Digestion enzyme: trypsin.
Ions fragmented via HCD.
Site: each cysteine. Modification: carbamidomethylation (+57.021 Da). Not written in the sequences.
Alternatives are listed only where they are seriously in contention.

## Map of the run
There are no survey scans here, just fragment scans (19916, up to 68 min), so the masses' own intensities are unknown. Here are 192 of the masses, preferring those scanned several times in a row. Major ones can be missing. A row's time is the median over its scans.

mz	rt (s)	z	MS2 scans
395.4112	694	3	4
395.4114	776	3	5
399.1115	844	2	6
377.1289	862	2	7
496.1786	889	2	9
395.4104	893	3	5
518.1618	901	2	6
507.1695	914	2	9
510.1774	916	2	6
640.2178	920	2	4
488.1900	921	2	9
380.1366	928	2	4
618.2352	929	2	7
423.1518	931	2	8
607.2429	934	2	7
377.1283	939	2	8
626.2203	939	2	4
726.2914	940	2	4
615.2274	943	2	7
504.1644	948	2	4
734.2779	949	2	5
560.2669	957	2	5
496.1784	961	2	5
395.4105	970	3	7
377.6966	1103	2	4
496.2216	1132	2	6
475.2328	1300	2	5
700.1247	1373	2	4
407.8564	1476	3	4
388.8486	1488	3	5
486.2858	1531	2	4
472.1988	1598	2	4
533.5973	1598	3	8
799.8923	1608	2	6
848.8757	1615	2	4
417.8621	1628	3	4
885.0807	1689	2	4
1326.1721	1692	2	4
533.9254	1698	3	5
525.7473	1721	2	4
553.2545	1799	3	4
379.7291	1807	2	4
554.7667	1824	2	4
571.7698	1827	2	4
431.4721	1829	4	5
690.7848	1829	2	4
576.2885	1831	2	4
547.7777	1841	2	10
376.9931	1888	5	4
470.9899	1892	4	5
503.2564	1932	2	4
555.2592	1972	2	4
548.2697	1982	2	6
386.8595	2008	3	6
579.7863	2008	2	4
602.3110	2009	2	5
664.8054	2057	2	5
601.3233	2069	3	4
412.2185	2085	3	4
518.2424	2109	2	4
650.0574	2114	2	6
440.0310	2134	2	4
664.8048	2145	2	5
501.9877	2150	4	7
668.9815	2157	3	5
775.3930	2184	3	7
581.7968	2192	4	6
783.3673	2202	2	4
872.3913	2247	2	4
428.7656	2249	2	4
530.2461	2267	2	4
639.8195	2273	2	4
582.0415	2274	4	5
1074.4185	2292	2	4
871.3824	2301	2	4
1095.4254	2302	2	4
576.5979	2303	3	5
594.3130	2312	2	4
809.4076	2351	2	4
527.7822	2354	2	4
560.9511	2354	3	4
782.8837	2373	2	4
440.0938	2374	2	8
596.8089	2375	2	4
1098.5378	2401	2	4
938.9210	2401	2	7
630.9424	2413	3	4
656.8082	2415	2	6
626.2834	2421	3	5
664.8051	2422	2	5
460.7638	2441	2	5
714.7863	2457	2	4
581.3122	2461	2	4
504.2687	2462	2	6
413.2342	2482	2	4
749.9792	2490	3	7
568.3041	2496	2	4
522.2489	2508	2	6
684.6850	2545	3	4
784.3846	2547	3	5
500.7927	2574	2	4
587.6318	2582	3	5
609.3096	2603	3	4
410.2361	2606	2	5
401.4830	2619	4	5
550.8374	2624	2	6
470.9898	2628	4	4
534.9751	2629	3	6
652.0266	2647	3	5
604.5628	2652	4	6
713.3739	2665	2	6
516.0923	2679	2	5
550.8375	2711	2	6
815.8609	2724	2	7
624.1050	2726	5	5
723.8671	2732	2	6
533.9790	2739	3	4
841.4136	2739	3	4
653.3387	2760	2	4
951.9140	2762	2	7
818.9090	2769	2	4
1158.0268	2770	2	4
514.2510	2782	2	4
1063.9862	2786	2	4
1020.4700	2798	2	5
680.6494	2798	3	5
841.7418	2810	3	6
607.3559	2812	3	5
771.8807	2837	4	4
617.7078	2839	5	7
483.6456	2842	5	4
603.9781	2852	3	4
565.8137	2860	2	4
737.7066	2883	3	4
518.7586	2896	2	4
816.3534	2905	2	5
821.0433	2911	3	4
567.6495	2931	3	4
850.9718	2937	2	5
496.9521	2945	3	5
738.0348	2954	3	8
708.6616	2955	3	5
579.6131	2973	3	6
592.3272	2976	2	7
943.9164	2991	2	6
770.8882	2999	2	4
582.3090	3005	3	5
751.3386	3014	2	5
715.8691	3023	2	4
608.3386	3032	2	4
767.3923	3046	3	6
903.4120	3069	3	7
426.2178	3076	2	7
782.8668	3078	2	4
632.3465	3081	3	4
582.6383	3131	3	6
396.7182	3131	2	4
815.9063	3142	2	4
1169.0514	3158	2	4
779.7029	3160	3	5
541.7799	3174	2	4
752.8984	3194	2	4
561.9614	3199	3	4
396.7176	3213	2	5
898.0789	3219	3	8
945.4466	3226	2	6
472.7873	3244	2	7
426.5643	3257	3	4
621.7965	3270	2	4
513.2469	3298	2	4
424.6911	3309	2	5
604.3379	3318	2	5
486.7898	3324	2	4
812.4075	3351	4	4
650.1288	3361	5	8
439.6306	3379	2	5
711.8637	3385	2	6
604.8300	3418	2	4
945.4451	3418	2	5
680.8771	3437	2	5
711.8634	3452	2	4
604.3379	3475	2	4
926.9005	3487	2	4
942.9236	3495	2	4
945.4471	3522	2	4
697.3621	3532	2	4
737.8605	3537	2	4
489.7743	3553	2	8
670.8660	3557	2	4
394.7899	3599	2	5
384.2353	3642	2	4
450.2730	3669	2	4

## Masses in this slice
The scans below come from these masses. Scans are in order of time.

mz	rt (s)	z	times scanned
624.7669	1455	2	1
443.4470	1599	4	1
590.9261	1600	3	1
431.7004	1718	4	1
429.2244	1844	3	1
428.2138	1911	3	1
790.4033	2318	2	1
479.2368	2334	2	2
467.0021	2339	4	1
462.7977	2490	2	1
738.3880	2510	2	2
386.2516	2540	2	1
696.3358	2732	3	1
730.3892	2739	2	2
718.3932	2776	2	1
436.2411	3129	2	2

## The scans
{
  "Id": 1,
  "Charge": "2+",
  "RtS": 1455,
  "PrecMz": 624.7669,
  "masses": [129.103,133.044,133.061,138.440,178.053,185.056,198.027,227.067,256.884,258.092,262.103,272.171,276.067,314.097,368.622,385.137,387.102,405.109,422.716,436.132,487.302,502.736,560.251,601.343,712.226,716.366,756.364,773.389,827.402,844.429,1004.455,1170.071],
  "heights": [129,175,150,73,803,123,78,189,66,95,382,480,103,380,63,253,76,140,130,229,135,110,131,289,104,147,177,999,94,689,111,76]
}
Fragment ions:
272.171	y2
487.302	y4
601.343	y5
716.366	y6
773.389	y7
844.429	y8
422.716	y8++
1004.455	y9
502.736	y9++
560.251	y10++
405.109	b3
756.364	y7-NH3
827.402	y8-NH3
227.067	b2-H2O
387.102	b3-H2O
276.067	DC internal
133.044	imm(C(cam))
Likeliest peptide: [+42.0106]-SDCAGDNSKPR
Posterior probability: 99%

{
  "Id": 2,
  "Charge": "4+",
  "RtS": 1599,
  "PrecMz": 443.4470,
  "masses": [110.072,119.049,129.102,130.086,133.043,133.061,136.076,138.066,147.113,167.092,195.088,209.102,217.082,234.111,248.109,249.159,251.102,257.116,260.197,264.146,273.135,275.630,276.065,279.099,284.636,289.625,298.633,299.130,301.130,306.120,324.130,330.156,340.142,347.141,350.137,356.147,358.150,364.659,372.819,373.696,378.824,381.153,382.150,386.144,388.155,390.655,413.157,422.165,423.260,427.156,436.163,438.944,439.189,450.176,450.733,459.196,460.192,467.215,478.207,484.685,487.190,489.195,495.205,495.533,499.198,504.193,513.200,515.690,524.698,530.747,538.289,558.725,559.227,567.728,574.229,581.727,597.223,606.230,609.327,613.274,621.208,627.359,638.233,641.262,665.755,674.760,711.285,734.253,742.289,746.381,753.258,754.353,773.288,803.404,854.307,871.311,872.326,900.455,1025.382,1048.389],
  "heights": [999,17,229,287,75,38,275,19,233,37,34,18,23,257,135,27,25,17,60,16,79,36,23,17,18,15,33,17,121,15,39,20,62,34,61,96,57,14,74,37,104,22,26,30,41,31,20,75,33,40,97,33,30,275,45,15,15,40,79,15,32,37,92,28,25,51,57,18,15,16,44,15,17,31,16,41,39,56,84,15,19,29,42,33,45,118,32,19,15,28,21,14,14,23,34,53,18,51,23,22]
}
Fragment ions:
147.113	y1
260.197	y2
423.260	y3
538.289	y4
609.327	y5
746.381	y6
373.696	y6++
803.404	y7
900.455	y8
450.733	y8++
530.747	y9++
301.130	b2
358.150	b3
495.205	b4
248.109	b4++
298.633	b5++
711.285	b6
356.147	b6++
871.311	b7
436.163	b7++
484.685	b8++
1025.382	b9
513.200	b9++
581.727	b10++
388.155	b10+++
674.760	b12++
450.176	b12+++
129.102	y1-H2O
130.086	y1-NH3
340.142	b3-H2O
289.625	b5-H2O++
347.141	b6-H2O++
427.156	b7-H2O++
504.193	b9-H2O++
665.755	b12-H2O++
273.135	a2
330.156	a3
467.215	a4
438.944	precursor-H2O++++
439.189	precursor-NH3++++
167.092	GH-CO internal
195.088	GH internal
209.102	HA internal
217.082	TD internal
251.102	DY-CO internal
276.065	DC internal
279.099	DY internal
324.130	HAD internal
350.137	ADY internal
381.153	GHAD internal
459.196	YGHT internal
478.207	PGHAD internal
110.072	imm(H)
133.043	imm(C(cam))
136.076	imm(Y)
Likeliest peptide: HYGHTDCPGHADYIK
Posterior probability: 99%

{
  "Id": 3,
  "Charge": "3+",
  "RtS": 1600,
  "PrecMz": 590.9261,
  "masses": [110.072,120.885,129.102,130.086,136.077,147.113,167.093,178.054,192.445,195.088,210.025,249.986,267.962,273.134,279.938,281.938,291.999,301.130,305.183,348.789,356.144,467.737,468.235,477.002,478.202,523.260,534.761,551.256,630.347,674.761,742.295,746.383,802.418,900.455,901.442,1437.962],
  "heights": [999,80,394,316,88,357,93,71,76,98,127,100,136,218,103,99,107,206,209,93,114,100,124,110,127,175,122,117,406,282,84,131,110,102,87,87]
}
Same neutral mass as scan 2, in a different charge state and at about the same time. The peaks in common include scan 2's b2, b6++, b12++, y1, y6 and y8.
Fragment ions:
147.113	y1
746.383	y6
900.455	y8
301.130	b2
356.144	b6++
674.761	b12++
129.102	y1-H2O
130.086	y1-NH3
273.134	a2
167.093	GH-CO internal
195.088	GH internal
478.202	PGHAD internal
110.072	imm(H)
136.077	imm(Y)
Likeliest peptide: HYGHTDCPGHADYIK
Posterior probability: 90%

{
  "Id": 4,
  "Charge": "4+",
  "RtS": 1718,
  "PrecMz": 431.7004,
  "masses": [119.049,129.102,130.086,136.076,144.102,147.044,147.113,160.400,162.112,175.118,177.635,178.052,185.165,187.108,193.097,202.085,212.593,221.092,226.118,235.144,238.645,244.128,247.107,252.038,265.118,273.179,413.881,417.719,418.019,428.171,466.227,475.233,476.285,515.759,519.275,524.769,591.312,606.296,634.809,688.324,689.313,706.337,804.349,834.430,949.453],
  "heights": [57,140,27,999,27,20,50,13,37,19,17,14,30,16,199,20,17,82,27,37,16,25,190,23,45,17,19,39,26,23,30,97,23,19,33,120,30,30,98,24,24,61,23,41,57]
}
Fragment ions:
147.113	y1
476.285	y4
238.645	y4++
591.312	y5
706.337	y6
834.430	y7
417.719	y7++
949.453	y8
475.233	y8++
524.769	y9++
606.296	y10++
634.809	y11++
129.102	y1-H2O
130.086	y1-NH3
688.324	y6-H2O
689.313	y6-NH3
466.227	y8-H2O++
515.759	y9-H2O++
265.118	a2
193.097	YG-CO internal
221.092	YG internal
244.128	DK internal
136.076	imm(Y)
Likeliest peptide: EYYGYVDKDDSNKK
Posterior probability: 99%

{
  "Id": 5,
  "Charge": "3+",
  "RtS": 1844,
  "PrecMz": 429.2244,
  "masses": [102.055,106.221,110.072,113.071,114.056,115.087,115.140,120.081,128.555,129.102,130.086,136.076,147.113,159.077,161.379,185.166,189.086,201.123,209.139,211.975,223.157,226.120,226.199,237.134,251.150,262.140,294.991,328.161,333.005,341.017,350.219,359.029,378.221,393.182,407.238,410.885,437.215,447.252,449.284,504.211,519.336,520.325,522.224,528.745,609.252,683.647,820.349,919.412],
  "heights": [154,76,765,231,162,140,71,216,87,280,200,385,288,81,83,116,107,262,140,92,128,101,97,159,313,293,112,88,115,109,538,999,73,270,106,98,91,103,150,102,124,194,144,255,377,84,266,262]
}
Fragment ions: nothing assigned
Likeliest peptide: unidentified

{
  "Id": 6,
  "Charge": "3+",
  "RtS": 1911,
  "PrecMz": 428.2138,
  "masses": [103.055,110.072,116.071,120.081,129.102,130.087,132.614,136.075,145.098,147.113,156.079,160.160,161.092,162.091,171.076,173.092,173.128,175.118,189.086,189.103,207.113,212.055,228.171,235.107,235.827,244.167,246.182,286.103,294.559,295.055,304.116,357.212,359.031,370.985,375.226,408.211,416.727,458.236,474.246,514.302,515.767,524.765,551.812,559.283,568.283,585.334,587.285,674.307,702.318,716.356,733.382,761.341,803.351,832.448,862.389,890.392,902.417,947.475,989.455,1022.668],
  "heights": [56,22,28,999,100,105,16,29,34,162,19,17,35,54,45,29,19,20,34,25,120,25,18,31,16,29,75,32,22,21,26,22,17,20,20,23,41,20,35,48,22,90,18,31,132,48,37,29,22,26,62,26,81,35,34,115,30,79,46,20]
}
Fragment ions:
147.113	y1
246.182	y2
375.226	y3
733.382	y6
832.448	y7
416.727	y7++
947.475	y8
474.246	y8++
524.765	y9++
568.283	y10++
235.107	b2
129.102	y1-H2O
130.087	y1-NH3
228.171	y2-H2O
357.212	y3-H2O
716.356	y6-NH3
408.211	y7-NH3++
515.767	y9-H2O++
559.283	y10-H2O++
890.392	b8-H2O
207.113	a2
161.092	ST-CO internal
171.076	ST-H2O internal
189.086	ST internal
286.103	STD-H2O internal
304.116	STD internal
458.236	DVSR internal
120.081	imm(F)
Likeliest peptide: FSTDVSRDEVK
Posterior probability: 99%

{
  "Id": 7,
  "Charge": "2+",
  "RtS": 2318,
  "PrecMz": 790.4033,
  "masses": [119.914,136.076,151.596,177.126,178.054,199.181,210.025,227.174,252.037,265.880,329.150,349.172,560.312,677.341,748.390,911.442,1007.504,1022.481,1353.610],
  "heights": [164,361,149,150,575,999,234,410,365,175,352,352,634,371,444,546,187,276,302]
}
Fragment ions:
349.172	y3
677.341	y6
748.390	y7
911.442	y8
1353.610	y12
227.174	b2
1022.481	y9-NH3
199.181	a2
136.076	imm(Y)
Likeliest peptide: IIENAQYASQLSDK
Posterior probability: 90%

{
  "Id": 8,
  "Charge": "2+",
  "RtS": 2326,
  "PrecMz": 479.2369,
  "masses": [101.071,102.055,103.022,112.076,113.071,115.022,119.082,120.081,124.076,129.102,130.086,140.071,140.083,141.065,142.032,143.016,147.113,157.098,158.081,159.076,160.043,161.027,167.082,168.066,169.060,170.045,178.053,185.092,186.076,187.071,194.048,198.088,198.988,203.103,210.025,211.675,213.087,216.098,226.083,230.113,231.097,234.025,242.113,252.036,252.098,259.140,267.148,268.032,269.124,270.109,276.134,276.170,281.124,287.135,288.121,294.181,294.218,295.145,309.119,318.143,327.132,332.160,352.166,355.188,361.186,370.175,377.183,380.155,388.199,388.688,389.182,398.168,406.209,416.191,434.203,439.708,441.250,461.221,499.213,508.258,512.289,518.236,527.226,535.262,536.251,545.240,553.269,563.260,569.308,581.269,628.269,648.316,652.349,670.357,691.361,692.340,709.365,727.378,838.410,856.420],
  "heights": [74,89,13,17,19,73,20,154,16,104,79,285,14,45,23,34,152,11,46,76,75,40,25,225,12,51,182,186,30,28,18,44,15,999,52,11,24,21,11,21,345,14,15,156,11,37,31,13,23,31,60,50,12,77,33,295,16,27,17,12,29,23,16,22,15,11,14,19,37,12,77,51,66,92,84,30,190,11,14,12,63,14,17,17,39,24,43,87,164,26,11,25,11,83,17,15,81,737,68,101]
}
Fragment ions:
147.113	y1
294.181	y2
441.250	y3
512.289	y4
569.308	y5
670.357	y6
727.378	y7
856.420	y8
231.097	b2
288.121	b3
129.102	y1-H2O
130.086	y1-NH3
276.170	y2-H2O
652.349	y6-H2O
709.365	y7-H2O
355.188	y7-H2O++
838.410	y8-H2O
213.087	b2-H2O
270.109	b3-H2O
499.213	b6-H2O
203.103	a2
141.065	GT-H2O internal
159.076	GT internal
169.060	EG-H2O internal
187.071	EG internal
198.088	GTG-H2O internal
216.098	GTG internal
230.113	TGA internal
267.148	FF-CO internal
276.134	GAF internal
287.135	GTGA internal
295.145	FF internal
377.183	TGAF internal
102.055	imm(E)
120.081	imm(F)
Likeliest peptide: TEGTGAFFK
Posterior probability: 99%

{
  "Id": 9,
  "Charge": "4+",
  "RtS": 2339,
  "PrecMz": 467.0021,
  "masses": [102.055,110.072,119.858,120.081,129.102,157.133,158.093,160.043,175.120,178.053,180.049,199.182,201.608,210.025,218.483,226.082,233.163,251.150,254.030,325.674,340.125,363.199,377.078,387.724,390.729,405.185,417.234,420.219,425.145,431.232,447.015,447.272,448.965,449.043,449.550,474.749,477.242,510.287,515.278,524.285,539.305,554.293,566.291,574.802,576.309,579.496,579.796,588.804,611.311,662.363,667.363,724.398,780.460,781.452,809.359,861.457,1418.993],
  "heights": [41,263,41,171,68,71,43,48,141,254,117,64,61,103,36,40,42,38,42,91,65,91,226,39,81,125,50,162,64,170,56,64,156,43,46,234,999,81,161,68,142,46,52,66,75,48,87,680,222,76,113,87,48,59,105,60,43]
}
Fragment ions:
175.120	y1
363.199	y3
420.219	y4
477.242	y5
576.309	y6
611.311	b5
724.398	b6
861.457	b7
431.232	b7++
474.749	b8++
524.285	b9++
588.804	b10++
158.093	y1-NH3
201.608	y4-H2O++
515.278	b9-H2O++
579.796	b10-H2O++
251.150	IH internal
102.055	imm(E)
110.072	imm(H)
Likeliest peptide: LRPEDIHSVEIVGGSTR
Posterior probability: 99%

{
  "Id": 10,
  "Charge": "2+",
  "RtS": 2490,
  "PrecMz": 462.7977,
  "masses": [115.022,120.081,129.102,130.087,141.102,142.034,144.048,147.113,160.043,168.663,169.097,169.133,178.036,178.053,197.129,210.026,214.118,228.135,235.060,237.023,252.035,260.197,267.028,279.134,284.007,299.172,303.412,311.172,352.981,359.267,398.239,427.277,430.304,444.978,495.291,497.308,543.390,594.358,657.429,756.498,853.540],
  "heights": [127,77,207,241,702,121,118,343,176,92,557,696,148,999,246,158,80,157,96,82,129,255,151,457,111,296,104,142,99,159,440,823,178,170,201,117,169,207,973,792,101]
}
Fragment ions:
147.113	y1
260.197	y2
359.267	y3
430.304	y4
543.390	y5
657.429	y6
756.498	y7
853.540	y8
427.277	y8++
169.097	b2
495.291	b5
129.102	y1-H2O
130.087	y1-NH3
141.102	a2
169.133	PV-CO internal
197.129	PV internal
214.118	VN internal
228.135	NI internal
299.172	NIA internal
311.172	PVN internal
398.239	VNIA internal
594.358	PVNIAV internal
Likeliest peptide: APVNIAVIK
Posterior probability: 99%

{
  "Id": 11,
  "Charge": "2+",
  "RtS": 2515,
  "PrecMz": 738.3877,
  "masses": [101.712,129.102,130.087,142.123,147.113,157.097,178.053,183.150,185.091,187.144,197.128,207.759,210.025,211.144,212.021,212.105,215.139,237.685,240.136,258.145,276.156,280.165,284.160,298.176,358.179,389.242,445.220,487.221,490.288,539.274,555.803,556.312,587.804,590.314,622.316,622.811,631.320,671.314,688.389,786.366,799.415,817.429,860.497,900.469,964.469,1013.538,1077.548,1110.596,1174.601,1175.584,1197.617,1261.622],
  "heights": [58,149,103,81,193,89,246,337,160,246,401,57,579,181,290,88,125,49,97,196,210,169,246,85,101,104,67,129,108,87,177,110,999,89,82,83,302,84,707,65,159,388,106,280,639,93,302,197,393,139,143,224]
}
Fragment ions:
147.113	y1
276.156	y2
389.242	y3
490.288	y4
688.389	y6
817.429	y7
964.469	y8
1077.548	y9
539.274	y9++
1174.601	y10
587.804	y10++
1261.622	y11
631.320	y11++
215.139	b2
129.102	y1-H2O
130.087	y1-NH3
258.145	y2-H2O
799.415	y7-H2O
900.469	y8-CH4SO
1110.596	y10-CH4SO
555.803	y10-CH4SO++
622.316	y11-H2O++
622.811	y11-NH3++
197.128	b2-H2O
284.160	b3-H2O
187.144	a2
157.097	SP-CO internal
183.150	PL-CO internal
185.091	SP internal
211.144	PL internal
280.165	SPL-H2O internal
298.176	SPL internal
358.179	PLM[+15.9949] internal
487.221	PLM[+15.9949]E internal
Likeliest peptide: ITSPLM[+15.9949]EPTTIEK
Posterior probability: 99%

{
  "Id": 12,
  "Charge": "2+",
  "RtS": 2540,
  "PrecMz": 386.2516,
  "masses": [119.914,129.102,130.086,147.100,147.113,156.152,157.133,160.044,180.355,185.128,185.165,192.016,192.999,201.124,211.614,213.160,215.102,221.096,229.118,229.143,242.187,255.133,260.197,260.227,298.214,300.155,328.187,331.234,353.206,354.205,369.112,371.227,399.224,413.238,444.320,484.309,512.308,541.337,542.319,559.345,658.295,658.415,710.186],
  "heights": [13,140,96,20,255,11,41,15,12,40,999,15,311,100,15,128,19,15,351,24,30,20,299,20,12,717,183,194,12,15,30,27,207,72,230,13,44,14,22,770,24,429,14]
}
Fragment ions:
147.113	y1
260.197	y2
331.234	y3
444.320	y4
559.345	y5
658.415	y6
213.160	b2
328.187	b3
512.308	b5
129.102	y1-H2O
130.086	y1-NH3
242.187	y2-H2O
541.337	y5-H2O
542.319	y5-NH3
185.165	a2
484.309	a5
157.133	LA-CO internal
185.128	LA internal
201.124	DL-CO internal
215.102	VD internal
229.118	DL internal
298.214	LAI internal
300.155	DLA internal
399.224	VDLA internal
413.238	DLAI internal
Likeliest peptide: LVDLAIK
Posterior probability: 99%

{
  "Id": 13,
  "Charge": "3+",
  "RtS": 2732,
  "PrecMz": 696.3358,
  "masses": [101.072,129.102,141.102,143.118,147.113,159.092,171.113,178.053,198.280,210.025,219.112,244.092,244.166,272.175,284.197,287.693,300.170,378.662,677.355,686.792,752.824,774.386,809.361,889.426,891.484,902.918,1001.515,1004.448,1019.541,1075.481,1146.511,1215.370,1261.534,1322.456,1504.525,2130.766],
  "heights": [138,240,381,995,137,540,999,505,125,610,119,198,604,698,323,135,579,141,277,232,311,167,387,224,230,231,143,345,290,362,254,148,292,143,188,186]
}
Fragment ions:
147.113	y1
244.166	y2
774.386	y7
889.426	y8
1004.448	y9
1075.481	y10
1146.511	y11
1261.534	y12
752.824	y14++
809.361	y15++
171.113	b2
284.197	b3
129.102	y1-H2O
686.792	y13-NH3++
143.118	a2
244.092	DQ internal
272.175	LW-CO internal
300.170	LW internal
101.072	imm(Q)
159.092	imm(W)
Likeliest peptide: AVLWLDQDAADDEDKSAPK
Posterior probability: 99%

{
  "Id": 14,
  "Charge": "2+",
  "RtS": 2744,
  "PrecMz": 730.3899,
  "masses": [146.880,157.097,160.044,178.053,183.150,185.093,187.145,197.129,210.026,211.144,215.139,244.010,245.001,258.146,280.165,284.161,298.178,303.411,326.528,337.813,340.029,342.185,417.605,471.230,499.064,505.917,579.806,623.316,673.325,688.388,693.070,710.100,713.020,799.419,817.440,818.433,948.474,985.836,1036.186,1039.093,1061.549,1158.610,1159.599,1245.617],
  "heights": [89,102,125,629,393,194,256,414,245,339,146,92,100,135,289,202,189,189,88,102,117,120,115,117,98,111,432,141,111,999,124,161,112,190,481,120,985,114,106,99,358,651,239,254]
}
Relative to scan 11, the neutral mass is about 16.00 Da lighter. The peaks in common include that scan's b2, y6 and y7. Moved by the same mass, divided by the ion's charge: scan 11's y8 to 948.474, y9 to 1061.549, y10 to 1158.610, y10++ to 579.806, y11++ to 623.316.
Fragment ions:
688.388	y6
817.440	y7
948.474	y8
1061.549	y9
1158.610	y10
579.806	y10++
623.316	y11++
215.139	b2
258.146	y2-H2O
799.419	y7-H2O
197.129	b2-H2O
284.161	b3-H2O
187.145	a2
157.097	SP-CO internal
183.150	PL-CO internal
185.093	SP internal
211.144	PL internal
280.165	SPL-H2O internal
298.178	SPL internal
342.185	PLM internal
471.230	PLME internal
Likeliest peptide: ITSPLMEPTTIEK
Posterior probability: 99%

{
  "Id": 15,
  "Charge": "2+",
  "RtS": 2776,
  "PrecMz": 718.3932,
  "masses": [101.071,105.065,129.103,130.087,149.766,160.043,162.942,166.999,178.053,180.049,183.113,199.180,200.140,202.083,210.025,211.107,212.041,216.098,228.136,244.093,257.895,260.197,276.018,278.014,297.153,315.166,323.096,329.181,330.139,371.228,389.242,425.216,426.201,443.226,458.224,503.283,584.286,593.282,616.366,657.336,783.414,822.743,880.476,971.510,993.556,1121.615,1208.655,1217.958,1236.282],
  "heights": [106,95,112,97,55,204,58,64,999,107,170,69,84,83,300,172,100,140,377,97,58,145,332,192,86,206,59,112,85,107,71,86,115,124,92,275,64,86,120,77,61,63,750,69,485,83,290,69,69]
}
Fragment ions:
260.197	y2
389.242	y3
503.283	y4
616.366	y5
880.476	y7
993.556	y8
1121.615	y9
1208.655	y10
228.136	b2
315.166	b3
443.226	b4
129.103	y1-H2O
130.087	y1-NH3
371.228	y3-H2O
211.107	b2-NH3
297.153	b3-H2O
425.216	b4-H2O
426.201	b4-NH3
200.140	a2
202.083	NS internal
216.098	SQ internal
244.093	NE internal
329.181	SQL internal
330.139	NSQ internal
458.224	TINE internal
101.071	imm(Q)
Likeliest peptide: LNSQLYTINELK
Posterior probability: 99%

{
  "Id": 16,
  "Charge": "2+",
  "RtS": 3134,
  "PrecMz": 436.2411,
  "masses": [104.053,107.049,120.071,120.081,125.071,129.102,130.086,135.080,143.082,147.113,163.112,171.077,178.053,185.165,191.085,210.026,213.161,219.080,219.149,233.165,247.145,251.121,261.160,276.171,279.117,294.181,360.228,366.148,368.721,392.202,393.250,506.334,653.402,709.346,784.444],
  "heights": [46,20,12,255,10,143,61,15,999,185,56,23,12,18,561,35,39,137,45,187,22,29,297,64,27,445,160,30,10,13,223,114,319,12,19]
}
Fragment ions:
147.113	y1
294.181	y2
393.250	y3
506.334	y4
653.402	y5
784.444	y6
219.080	b2
366.148	b3
129.102	y1-H2O
130.086	y1-NH3
276.171	y2-H2O
191.085	a2
185.165	IV-CO internal
213.161	IV internal
219.149	VF-CO internal
233.165	FI-CO internal
247.145	VF internal
251.121	MF-CO internal
261.160	FI internal
279.117	MF internal
360.228	FIV internal
392.202	MFI internal
104.053	imm(M)
120.081	imm(F)
Likeliest peptide: SMFIVFK
Posterior probability: 99%

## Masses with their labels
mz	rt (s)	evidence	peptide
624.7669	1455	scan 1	[+42.0106]-SDCAGDNSKPR
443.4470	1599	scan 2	HYGHTDCPGHADYIK
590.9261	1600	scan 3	HYGHTDCPGHADYIK
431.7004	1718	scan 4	EYYGYVDKDDSNKK
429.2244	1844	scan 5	unknown
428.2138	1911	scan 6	FSTDVSRDEVK
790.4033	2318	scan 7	IIENAQYASQLSDK
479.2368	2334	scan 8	TEGTGAFFK
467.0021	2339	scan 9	LRPEDIHSVEIVGGSTR
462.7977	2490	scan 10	APVNIAVIK
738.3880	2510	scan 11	ITSPLM[+15.9949]EPTTIEK
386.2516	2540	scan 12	LVDLAIK
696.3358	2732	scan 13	AVLWLDQDAADDEDKSAPK
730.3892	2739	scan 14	ITSPLMEPTTIEK
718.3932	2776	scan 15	LNSQLYTINELK
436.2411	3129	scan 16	SMFIVFK